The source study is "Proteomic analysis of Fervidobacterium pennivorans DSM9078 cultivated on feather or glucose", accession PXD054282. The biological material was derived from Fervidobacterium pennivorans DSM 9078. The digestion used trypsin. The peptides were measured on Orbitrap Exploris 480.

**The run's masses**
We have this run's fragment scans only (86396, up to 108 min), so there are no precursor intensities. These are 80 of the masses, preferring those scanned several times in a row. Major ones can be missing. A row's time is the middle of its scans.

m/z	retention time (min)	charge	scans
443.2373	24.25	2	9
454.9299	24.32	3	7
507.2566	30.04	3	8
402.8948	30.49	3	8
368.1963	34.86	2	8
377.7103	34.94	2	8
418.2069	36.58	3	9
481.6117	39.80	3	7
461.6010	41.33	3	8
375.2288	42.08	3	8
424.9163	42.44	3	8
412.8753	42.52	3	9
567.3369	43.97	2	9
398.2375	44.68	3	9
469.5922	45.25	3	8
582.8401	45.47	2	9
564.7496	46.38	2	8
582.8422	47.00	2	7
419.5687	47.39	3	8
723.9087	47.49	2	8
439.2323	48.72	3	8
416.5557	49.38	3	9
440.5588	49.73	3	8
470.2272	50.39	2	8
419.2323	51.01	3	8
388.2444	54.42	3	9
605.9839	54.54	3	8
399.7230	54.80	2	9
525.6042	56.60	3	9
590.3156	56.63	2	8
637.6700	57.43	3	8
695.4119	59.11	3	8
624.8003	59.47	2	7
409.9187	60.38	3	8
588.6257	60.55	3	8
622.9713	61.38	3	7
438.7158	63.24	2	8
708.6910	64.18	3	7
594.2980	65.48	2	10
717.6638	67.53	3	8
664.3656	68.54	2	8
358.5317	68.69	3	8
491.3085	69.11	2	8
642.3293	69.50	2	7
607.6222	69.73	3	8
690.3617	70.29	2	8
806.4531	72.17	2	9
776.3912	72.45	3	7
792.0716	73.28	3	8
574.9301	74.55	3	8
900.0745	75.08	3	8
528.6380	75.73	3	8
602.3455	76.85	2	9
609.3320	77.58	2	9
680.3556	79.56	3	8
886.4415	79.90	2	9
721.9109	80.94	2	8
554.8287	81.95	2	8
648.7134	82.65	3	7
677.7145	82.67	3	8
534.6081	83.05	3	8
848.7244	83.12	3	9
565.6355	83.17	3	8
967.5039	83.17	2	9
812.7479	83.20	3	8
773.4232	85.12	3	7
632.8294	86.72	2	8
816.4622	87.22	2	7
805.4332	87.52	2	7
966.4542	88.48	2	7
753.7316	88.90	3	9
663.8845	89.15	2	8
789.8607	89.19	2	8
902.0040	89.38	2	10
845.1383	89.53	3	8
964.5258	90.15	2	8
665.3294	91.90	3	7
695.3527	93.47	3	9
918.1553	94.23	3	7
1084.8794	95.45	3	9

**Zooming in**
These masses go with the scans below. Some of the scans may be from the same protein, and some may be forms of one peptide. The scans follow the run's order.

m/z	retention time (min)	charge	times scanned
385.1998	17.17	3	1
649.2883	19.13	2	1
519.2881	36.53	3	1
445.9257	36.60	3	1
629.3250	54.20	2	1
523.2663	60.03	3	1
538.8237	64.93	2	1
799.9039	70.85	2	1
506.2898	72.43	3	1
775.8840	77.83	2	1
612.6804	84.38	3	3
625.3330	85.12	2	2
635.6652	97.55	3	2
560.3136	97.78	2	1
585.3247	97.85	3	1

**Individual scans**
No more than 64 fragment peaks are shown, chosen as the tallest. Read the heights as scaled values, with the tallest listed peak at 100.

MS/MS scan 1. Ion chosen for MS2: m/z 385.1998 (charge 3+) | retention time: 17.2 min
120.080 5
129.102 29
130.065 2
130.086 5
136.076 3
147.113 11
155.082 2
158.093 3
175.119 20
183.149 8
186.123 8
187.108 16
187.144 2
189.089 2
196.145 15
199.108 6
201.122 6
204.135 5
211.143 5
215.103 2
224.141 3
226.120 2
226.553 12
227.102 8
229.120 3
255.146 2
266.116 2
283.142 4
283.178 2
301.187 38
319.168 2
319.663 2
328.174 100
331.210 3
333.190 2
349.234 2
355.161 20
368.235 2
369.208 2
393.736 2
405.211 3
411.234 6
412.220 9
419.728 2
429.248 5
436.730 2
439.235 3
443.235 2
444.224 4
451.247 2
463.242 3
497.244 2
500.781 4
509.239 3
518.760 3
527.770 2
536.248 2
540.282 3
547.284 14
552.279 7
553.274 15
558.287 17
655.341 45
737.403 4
Fragment assignments: -
Best hit: none found

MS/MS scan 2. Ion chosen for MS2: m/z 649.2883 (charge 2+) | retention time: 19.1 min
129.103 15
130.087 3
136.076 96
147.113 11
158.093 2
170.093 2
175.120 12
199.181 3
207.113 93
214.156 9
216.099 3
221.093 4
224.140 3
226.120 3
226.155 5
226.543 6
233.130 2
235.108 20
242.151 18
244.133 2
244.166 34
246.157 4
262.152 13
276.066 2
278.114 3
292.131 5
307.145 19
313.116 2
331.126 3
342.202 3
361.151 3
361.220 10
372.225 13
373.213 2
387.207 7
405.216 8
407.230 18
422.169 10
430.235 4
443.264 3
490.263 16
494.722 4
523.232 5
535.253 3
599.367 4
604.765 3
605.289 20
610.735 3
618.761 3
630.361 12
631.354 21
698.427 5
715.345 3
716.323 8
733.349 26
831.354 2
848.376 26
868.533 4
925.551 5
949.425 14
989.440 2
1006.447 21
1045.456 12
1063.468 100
Fragment assignments: y1 +R (175.12) | y2 +S (262.15) | y3 +V (361.22) | y4 +E (490.26) | y5 +D (605.29) | y6 +Q (733.35) | y7 +D (848.38) | y8 +T (949.43) | y9 +G (1006.45) | y10 +G (1063.47) | b2 +AY (235.11) | b3 +G (292.13) | y1-NH3 (158.09) | y6-H2O (715.35) | y6-NH3 (716.32) | y7-NH3 (831.35) | y9-H2O²⁺ (494.72) | y10-H2O (1045.46) | y10-H2O²⁺ (523.23) | y11-H2O²⁺ (604.77) | a2 (207.11) | internal GGT (216.10) | internal YG (221.09) | internal YGG (278.11) | internal GGTD (331.13) | imm. Y (136.08)
Best hit: AYGGTDQDEVSR
Certainty: 0.99
Protein: Fibronectin type-III domain-containing protein (Ferpe_1845, H9UEF3)

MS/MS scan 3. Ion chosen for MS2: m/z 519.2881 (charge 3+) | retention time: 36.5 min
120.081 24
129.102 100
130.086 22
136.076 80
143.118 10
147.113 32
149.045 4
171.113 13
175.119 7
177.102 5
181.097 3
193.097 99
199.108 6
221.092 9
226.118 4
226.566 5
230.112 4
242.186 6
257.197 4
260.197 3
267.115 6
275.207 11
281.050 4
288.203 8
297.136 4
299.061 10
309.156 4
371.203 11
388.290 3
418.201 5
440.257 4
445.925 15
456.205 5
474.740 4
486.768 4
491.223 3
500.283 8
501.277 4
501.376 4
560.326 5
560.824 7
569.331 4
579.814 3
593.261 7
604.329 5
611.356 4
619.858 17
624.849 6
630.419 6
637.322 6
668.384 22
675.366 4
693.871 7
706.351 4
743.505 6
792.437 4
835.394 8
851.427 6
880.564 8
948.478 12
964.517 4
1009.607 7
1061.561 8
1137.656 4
Fragment assignments: y1 +K (147.11) | y2 +K (275.21) | y3 +L (388.29) | y4 +L (501.38) | y5 +E (630.42) | y6 +L (743.51) | y7 +H (880.56) | y8 +E (1009.61) | y9 +Q (1137.66) | y9²⁺ (569.33) | y10²⁺ +T (619.86) | y11²⁺ +P (668.38) | y11³⁺ (445.93) | y12³⁺ +Y (500.28) | b2 +GY (221.09) | y1-H2O (129.10) | y1-NH3 (130.09) | y2-H2O (257.20) | y9-H2O²⁺ (560.33) | y9-NH3²⁺ (560.82) | a2 (193.10) | internal PT-CO (171.11) | internal PT-H2O (181.10) | internal PT (199.11) | internal TQ (230.11) | internal LK (242.19) | internal PTQE (456.21) | internal PTQEHL (706.35) | imm. Y (136.08)
Best hit: GYPTQEHLELLKK
Certainty: 0.99
Protein: Ribonuclease HII (rnhB, H9UE67)

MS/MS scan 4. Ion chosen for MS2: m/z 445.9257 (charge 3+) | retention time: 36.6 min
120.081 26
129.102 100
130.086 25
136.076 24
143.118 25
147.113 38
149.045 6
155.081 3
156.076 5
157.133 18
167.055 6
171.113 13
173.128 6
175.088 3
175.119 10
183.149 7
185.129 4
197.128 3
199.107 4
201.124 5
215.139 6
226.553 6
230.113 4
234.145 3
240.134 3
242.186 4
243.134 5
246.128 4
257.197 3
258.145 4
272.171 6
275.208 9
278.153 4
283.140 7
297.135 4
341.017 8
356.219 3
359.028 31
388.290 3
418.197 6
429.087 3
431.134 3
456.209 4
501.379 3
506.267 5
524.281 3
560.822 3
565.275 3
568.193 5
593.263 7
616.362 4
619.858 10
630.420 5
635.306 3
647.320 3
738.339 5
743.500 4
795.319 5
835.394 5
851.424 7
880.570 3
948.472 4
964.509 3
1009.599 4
Compared with scan 3, this peptide measures about 220.09 Da lighter. Recurring here: that scan's y2, y3, y4, y5, y6, y7, y8 and y10²⁺.
Fragment assignments: y1 +K (147.11) | y2 +K (275.21) | y3 +L (388.29) | y4 +L (501.38) | y5 +E (630.42) | y6 +L (743.50) | y7 +H (880.57) | y8 +E (1009.60) | y10²⁺ +TQ (619.86) | b2 +PT (199.11) | b4 +QE (456.21) | b5 +H (593.26) | b5²⁺ (297.14) | b7 +LE (835.39) | b7²⁺ (418.20) | b8 +L (948.47) | y1-H2O (129.10) | y1-NH3 (130.09) | y2-H2O (257.20) | y9-NH3²⁺ (560.82) | a2 (171.11) | a5 (565.28) | internal LEL (356.22)
Best hit: PTQEHLELLKK
Certainty: 0.99
Protein: Ribonuclease HII (rnhB, H9UE67)

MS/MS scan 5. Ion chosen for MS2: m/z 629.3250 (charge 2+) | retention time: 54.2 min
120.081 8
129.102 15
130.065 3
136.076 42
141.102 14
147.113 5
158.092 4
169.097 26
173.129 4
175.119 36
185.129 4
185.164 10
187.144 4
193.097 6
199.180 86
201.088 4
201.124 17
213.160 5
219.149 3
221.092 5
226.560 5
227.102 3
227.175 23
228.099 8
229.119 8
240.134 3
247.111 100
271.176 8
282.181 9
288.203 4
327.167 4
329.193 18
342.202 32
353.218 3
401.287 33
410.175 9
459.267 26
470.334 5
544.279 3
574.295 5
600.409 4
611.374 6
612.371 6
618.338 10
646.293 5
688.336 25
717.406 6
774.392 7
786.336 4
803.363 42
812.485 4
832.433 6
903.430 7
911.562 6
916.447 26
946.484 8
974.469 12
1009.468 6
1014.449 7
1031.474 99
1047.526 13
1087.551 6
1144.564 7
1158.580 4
Fragment assignments: y1 +R (175.12) | y2 +L (288.20) | y4 +GN (459.27) | y5 +D (574.30) | y6 +N (688.34) | y7 +D (803.36) | y8 +I (916.45) | y9 +D (1031.47) | y10 +I (1144.56) | b2 +LI (227.18) | b3 +D (342.20) | y1-NH3 (158.09) | y2-NH3 (271.18) | y7-NH3 (786.34) | y9-NH3 (1014.45) | a2 (199.18) | internal ID-CO (201.12) | internal ID (229.12)
Best hit: LIDIDNDGNLR
Certainty: 0.99
Protein: Fibronectin type-III domain-containing protein (Ferpe_1845, H9UEF3)

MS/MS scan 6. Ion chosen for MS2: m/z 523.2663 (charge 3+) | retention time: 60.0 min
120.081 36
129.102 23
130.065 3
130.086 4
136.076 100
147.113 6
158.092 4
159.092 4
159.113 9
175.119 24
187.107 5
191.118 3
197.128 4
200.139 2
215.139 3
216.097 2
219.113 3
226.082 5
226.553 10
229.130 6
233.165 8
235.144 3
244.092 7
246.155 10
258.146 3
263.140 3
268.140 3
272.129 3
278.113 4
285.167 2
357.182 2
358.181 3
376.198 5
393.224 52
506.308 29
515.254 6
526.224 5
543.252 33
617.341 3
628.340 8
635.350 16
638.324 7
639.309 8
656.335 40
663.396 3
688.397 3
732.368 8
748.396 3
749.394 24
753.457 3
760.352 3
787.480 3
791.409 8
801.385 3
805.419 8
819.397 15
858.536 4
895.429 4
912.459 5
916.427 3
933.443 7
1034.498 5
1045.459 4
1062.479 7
Fragment assignments: y1 +R (175.12) | y2 +A (246.16) | y3 +F (393.22) | y4 +I (506.31) | y5 +E (635.35) | y6 +N (749.39) | y7 +Y (912.46) | b2 +QR (285.17) | b4 +EE (543.25) | b4²⁺ (272.13) | b5 +L (656.34) | b6 +Y (819.40) | b7 +N (933.44) | b8 +E (1062.48) | y1-NH3 (158.09) | y2-NH3 (229.13) | y3-NH3 (376.20) | y5-H2O (617.34) | y6-NH3 (732.37) | y7-NH3 (895.43) | b2-NH3 (268.14) | b4-NH3 (526.22) | b5-H2O (638.32) | b5-NH3 (639.31) | b6-H2O (801.39) | b8-NH3 (1045.46) | a4 (515.25) | a5 (628.34) | a6 (791.41) | internal FA-CO (191.12) | internal NE-CO (216.10) | internal FA (219.11) | internal NE-H2O (226.08) | internal NE (244.09) | internal YN (278.11) | imm. F (120.08) | imm. Y (136.08)
Best hit: QREELYNEIFAR
Certainty: 0.99
Protein: Ribonuclease HII (rnhB, H9UE67)

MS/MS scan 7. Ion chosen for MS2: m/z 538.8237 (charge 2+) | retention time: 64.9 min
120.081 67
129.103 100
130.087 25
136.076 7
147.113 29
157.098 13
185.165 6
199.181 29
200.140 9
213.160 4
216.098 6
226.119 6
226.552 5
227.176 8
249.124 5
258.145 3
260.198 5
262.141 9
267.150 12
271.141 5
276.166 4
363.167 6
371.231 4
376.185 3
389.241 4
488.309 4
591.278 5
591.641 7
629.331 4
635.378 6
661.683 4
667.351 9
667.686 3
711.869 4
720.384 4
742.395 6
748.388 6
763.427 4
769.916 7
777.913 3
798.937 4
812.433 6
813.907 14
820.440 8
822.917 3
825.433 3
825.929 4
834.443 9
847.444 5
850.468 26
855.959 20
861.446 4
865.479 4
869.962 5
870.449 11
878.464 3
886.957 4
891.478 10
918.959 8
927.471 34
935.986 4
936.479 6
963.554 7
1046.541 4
Fragment assignments: y1 +K (147.11) | y2 +I (260.20) | y3 +E (389.24) | y4 +V (488.31) | y5 +F (635.38) | y7 +SQ (850.47) | y8 +L (963.55) | b2 +IL (227.18) | y1-H2O (129.10) | y1-NH3 (130.09) | y3-H2O (371.23) | a2 (199.18) | internal SQF (363.17) | internal FVE (376.19) | imm. F (120.08)
Best hit: ILSQFVEIK
Certainty: 0.99
Protein: Ribonuclease HII (rnhB, H9UE67)

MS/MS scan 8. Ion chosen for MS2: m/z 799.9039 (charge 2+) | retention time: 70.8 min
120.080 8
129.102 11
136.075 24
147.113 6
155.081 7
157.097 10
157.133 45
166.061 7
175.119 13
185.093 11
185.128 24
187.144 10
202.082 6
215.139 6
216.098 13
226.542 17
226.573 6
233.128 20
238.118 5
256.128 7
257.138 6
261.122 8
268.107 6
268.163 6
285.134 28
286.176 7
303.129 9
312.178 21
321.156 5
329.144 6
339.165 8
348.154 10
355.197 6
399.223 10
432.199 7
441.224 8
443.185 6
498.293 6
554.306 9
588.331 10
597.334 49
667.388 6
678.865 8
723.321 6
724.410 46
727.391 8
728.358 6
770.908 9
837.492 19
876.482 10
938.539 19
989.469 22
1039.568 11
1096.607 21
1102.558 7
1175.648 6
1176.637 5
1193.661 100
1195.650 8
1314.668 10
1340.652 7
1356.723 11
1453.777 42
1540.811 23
Fragment assignments: y1 +K (147.11) | y7 (876.48) | y10 +FQY (1314.67) | b2 +FH (285.13) | b3 +F (432.20) | b5 +QY (723.32) | y1-H2O (129.10) | a2 (257.14) | imm. F (120.08) | imm. Y (136.08)
Best hit: FHFQYPEYNLIK
Certainty: 0.90
Protein: Ribonuclease HII (rnhB, H9UE67)
Probable co-eluting peptide: AITNSSATISPYPGTTIGLIEHR (3+, m/z 800.42): y1 (175.12) | b2 (185.13) | b3 (286.18) | y2 (312.18) | y4 (554.31) | y5 (667.39) | y6 (724.41) | y7 (837.49) | y8 (938.54) | y10 (1096.61) | y11 (1193.66) | y12 (1356.72) | y13 (1453.78) | y14 (1540.81)

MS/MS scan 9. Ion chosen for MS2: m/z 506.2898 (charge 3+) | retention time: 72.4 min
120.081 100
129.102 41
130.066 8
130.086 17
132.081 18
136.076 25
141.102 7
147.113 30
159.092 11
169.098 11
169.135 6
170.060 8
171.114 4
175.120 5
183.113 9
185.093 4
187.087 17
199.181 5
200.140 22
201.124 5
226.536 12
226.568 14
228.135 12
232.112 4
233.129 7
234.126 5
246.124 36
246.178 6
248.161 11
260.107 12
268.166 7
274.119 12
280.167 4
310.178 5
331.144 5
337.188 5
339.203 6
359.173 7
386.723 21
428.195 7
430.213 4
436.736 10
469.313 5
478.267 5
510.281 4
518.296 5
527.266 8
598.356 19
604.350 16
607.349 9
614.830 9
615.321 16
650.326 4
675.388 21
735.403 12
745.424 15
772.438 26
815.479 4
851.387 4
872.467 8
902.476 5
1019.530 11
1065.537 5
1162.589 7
Fragment assignments: y1 +K (147.11) | y2 +V (246.18) | y5 +VC[+57.0215]V (604.35) | y6 +A (675.39) | y7 +P (772.44) | y7²⁺ (386.72) | b2 +NL (228.14) | b4 +KL (469.31) | b5 +E (598.36) | b6 +F (745.42) | y1-H2O (129.10) | y1-NH3 (130.09) | y8-NH3 (902.48) | b3-NH3 (339.20) | a2 (200.14) | internal PA-CO (141.10) | internal PA (169.10) | internal AV (171.11) | internal VC[+57.0215]-CO (232.11) | internal VC[+57.0215] (260.11) | internal PAV (268.17) | internal AVC[+57.0215] (331.14) | internal VC[+57.0215]V (359.17) | internal PAVC[+57.0215] (428.20) | internal AVC[+57.0215]V (430.21) | internal KLEF (518.30) | internal PAVC[+57.0215]V (527.27) | imm. F (120.08)
Best hit: NLKLEFPAVC[+57.0215]VVK
Certainty: 0.99
Protein: Ribonuclease HII (rnhB, H9UE67)

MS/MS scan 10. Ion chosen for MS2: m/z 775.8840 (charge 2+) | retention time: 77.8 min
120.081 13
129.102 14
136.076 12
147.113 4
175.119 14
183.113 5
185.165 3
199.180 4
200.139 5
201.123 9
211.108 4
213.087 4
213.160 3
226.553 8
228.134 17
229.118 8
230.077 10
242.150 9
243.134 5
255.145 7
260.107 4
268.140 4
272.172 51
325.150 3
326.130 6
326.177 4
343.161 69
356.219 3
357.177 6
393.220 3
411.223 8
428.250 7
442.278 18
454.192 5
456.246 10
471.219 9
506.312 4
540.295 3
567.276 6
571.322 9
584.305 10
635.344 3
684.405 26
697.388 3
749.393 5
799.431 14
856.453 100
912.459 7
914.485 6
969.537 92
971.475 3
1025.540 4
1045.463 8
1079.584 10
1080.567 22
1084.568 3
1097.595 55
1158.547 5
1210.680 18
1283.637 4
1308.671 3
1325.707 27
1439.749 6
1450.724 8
Against scan 6, the neutral mass is about 17.02 Da lighter. Recurring here: that scan's y1, y3, y4, y5, y6 and y7. Shifted by that mass: that scan's b2 to 268.14, b8 to 1045.46.
Fragment assignments: y1 +R (175.12) | y3 +FA (393.22) | y4 +I (506.31) | y5 +E (635.34) | y6 +N (749.39) | y7 +Y (912.46) | y8 +L (1025.54) | y10 +EE (1283.64) | y11 +R (1439.75) | b2 +[-17.0265]-QR (268.14) | b8 (1045.46) | b9 +I (1158.55) | imm. F (120.08) | imm. Y (136.08)
Best hit: [-17.0265]-QREELYNEIFAR
Certainty: 0.90
Protein: Ribonuclease HII (rnhB, H9UE67)

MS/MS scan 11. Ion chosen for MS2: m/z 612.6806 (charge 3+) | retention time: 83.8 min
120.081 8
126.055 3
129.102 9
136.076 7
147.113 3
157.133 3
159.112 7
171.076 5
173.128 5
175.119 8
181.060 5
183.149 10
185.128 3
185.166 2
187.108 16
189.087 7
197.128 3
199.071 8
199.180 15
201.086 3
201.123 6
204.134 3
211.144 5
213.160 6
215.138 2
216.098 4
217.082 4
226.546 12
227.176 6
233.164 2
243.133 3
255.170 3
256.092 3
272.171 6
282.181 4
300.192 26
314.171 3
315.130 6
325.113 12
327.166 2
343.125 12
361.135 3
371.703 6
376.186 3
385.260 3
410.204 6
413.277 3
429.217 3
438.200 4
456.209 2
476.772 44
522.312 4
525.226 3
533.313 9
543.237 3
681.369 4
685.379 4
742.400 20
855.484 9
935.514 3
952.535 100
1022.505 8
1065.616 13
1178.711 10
Fragment assignments: -
Best hit: no confident match
Part of the spectrum fits: ESGSISVLLPIGYHLPR (3+, m/z 613.34): y1 (175.12) | b2 (217.08) | y2 (272.17) | b4 (361.14) | y4 (522.31) | y5 (685.38) | y6 (742.40) | y7 (855.48) | y8 (952.54) | y9 (1065.62) | y10 (1178.71)

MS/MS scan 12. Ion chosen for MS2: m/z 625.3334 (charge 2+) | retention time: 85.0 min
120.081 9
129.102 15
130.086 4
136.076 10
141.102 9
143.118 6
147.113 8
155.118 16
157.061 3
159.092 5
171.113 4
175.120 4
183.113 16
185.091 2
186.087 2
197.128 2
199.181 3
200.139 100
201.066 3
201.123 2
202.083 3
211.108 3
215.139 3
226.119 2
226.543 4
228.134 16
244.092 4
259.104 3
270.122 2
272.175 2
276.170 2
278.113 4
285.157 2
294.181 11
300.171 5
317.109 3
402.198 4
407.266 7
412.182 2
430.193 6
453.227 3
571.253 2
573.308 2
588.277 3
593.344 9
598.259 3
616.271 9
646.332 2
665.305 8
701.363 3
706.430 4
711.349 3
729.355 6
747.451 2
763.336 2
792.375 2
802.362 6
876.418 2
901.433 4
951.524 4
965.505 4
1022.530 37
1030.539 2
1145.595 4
Fragment assignments: y1 +K (147.11) | y2 +F (294.18) | y3 +I (407.27) | y4 +W (593.34) | y5 +I (706.43) | y8 +GSD (965.51) | y9 +G (1022.53) | b2 +NI (228.13) | b3 +G (285.16) | y1-H2O (129.10) | y1-NH3 (130.09) | y2-H2O (276.17) | b2-NH3 (211.11) | b5-NH3 (412.18) | a2 (200.14) | internal IG-CO (143.12) | internal IG (171.11) | internal GGS (202.08) | internal IW-CO (272.18) | internal IW (300.17) | internal GGSD (317.11) | imm. F (120.08) | imm. W (159.09)
Best hit: NIGGSDIWIFK
Certainty: 0.99
Protein: Fibronectin type-III domain-containing protein (Ferpe_1845, H9UEF3)

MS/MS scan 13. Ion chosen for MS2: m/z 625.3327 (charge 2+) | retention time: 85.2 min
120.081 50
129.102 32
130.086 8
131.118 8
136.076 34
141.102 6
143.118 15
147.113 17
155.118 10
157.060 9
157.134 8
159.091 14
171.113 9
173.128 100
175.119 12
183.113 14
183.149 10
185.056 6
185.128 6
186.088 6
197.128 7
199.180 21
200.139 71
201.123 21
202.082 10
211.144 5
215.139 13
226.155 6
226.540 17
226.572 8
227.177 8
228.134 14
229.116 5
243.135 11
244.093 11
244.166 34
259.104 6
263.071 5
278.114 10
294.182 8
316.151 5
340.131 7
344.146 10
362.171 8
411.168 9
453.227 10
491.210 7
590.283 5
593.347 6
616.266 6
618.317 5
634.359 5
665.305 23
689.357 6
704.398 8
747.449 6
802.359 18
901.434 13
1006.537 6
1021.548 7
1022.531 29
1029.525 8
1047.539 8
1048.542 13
Same precursor as scan 12 and at about the same time. Recurring here: scan 12's b2, y1, y2, y4 and y9.
Fragment assignments: y1 +K (147.11) | y2 +F (294.18) | y4 +WI (593.35) | y9 (1022.53) | b2 +NI (228.13) | y1-H2O (129.10) | y1-NH3 (130.09) | a2 (200.14) | internal GGS (202.08) | internal SDI (316.15) | imm. F (120.08) | imm. W (159.09)
Best hit: NIGGSDIWIFK
Certainty: 0.90
Protein: Fibronectin type-III domain-containing protein (Ferpe_1845, H9UEF3)

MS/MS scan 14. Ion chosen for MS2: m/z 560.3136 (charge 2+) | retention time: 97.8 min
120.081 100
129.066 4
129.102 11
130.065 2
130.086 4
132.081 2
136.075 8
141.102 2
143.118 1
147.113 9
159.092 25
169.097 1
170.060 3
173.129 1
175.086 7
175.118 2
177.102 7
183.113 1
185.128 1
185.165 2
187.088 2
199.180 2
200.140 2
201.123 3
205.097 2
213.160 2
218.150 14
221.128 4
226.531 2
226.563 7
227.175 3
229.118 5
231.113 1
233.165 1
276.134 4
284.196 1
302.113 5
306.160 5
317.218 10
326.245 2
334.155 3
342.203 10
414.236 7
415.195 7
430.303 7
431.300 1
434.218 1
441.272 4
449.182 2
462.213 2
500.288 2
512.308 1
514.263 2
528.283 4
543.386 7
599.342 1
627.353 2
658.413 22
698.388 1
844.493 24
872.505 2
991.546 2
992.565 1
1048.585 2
Fragment assignments: y1 +K (147.11) | y2 +A (218.15) | y3 +V (317.22) | y4 +L (430.30) | y5 +I (543.39) | y6 +D (658.41) | y7 +W (844.49) | y9 +GF (1048.59) | b2 +AG (129.07) | b3 +F (276.13) | b4 +W (462.21) | y1-H2O (129.10) | y1-NH3 (130.09) | y2-H2O (200.14) | y2-NH3 (201.12) | y7-NH3²⁺ (414.24) | a4 (434.22) | internal GF-CO (177.10) | internal LV-CO (185.17) | internal IL-CO (199.18) | internal GF (205.10) | internal LV (213.16) | internal IL (227.18) | internal DI (229.12) | internal LVA (284.20) | internal WD (302.11) | internal FW-CO (306.16) | internal ILV (326.25) | internal FW (334.16) | internal DIL (342.20) | internal WDI (415.20) | internal DILV (441.27) | internal FWD (449.18) | internal WDIL (528.28) | imm. F (120.08) | imm. W (159.09)
Best hit: AGFWDILVAK
Certainty: 0.99
Protein: Fibronectin type-III domain-containing protein (Ferpe_1845, H9UEF3)

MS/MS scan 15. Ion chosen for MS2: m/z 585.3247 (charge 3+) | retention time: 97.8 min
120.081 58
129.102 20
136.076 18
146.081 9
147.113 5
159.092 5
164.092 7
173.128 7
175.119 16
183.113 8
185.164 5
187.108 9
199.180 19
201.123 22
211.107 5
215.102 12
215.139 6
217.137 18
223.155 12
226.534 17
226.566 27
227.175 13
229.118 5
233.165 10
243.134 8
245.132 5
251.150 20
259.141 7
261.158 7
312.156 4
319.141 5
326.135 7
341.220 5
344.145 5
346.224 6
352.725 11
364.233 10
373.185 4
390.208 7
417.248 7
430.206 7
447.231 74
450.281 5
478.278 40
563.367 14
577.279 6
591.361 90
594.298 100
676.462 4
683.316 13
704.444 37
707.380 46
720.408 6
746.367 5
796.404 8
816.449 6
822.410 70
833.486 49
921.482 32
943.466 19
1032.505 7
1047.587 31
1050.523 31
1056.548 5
Fragment assignments: y1 +R (175.12) | y3 +NT (390.21) | y4 +G (447.23) | y5 +F (594.30) | y6 +L (707.38) | y7 +D (822.41) | y8 +V (921.48) | y9 +E (1050.52) | b2 +HL (251.15) | b3 +L (364.23) | b4 +N (478.28) | b5 +L (591.36) | b6 +L (704.44) | b6²⁺ (352.73) | b7 +E (833.49) | b7²⁺ (417.25) | b9 +VD (1047.59) | y2-NH3 (259.14) | y3-NH3 (373.19) | y4-NH3 (430.21) | y9-H2O (1032.51) | b3-H2O (346.22) | a2 (223.16) | a4 (450.28) | a5 (563.37) | internal VD-CO (187.11) | internal LL-CO (199.18) | internal EV-CO (201.12) | internal EV-H2O (211.11) | internal VD (215.10) | internal LE-CO (215.14) | internal LL (227.18) | internal EV (229.12) | internal LF-CO (233.17) | internal LE (243.13) | internal LF (261.16) | internal FGN (319.14) | internal EVD-H2O (326.14) | internal LLN (341.22) | internal EVD (344.15) | imm. F (120.08)
Best hit: HLLNLLEVDLFGNTR
Certainty: 0.99
Protein: Ribonuclease HII (rnhB, H9UE67)

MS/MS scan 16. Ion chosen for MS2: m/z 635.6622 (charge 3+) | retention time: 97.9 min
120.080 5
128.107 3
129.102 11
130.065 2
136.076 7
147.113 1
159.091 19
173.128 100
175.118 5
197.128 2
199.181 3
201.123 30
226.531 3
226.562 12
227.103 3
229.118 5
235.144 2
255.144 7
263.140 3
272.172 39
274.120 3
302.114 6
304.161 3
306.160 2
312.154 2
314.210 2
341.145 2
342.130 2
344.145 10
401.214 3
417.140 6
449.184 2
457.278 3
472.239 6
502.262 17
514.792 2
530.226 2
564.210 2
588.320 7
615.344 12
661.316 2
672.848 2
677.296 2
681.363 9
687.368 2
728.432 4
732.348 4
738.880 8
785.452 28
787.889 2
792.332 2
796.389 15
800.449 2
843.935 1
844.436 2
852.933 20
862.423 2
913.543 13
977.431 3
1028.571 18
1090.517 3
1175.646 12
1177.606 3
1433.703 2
Fragment assignments: y1 +R (175.12) | y2 +P (272.17) | y3 +E (401.21) | y4 +T (502.26) | y5 +I (615.34) | y6 +L (728.43) | y7 +G (785.45) | y8 +K (913.54) | y8²⁺ (457.28) | y9 +D (1028.57) | y9²⁺ (514.79) | y10 +F (1175.65) | y10²⁺ (588.32) | y11²⁺ +W (681.36) | y12²⁺ +D (738.88) | y13²⁺ +D (796.39) | y14²⁺ +L (852.93) | b2 +SL (201.12) | b3 +L (314.21) | y2-NH3 (255.14) | y11-NH3²⁺ (672.85) | y13-NH3²⁺ (787.89) | y14-H2O²⁺ (843.94) | a2 (173.13) | internal EP (227.10) | internal LD (229.12) | internal DW-CO (274.12) | internal DW (302.11) | internal LDD (344.15) | internal DDW (417.14) | internal DWF (449.18) | internal LDDW (530.23) | internal DDWF (564.21) | imm. F (120.08) | imm. W (159.09) | y14-H2O²⁺ isotope (844.44)
Best hit: SLLDDWFDKGLITEPR
Certainty: 0.99
Protein: Ribonuclease HII (rnhB, H9UE67)

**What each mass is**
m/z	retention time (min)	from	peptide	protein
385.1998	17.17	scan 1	unknown	-
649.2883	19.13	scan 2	AYGGTDQDEVSR	Fibronectin type-III domain-containing protein (H9UEF3)
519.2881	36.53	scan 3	GYPTQEHLELLKK	rnhB
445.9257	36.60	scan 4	PTQEHLELLKK	rnhB
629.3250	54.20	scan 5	LIDIDNDGNLR	Fibronectin type-III domain-containing protein (H9UEF3)
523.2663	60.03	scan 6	QREELYNEIFAR	rnhB
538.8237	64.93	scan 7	ILSQFVEIK	rnhB
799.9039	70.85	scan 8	FHFQYPEYNLIK	rnhB
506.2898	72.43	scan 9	NLKLEFPAVC[+57.0215]VVK	rnhB
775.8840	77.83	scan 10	[-17.0265]-QREELYNEIFAR	rnhB
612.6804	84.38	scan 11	unknown	-
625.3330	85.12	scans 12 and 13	NIGGSDIWIFK	Fibronectin type-III domain-containing protein (H9UEF3)
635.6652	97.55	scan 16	SLLDDWFDKGLITEPR	rnhB
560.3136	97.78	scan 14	AGFWDILVAK	Fibronectin type-III domain-containing protein (H9UEF3)
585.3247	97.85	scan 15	HLLNLLEVDLFGNTR	rnhB

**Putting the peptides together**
- Scans 2, 5, 12, 13 and 14: 4 peptides of Fibronectin type-III domain-containing protein (Ferpe_1845, H9UEF3). These scans cover residues 970-981, 1007-1016, 1069-1079 and 1119-1129 of its 1131 residues.
- Scans 3, 4, 6, 7, 8, 9, 10, 15 and 16: 8 peptides of Ribonuclease HII (rnhB, H9UE67). These scans cover residues 66-77, 109-117, 125-137, 163-174, 177-189, 210-225 and 228-242 of its 251 residues.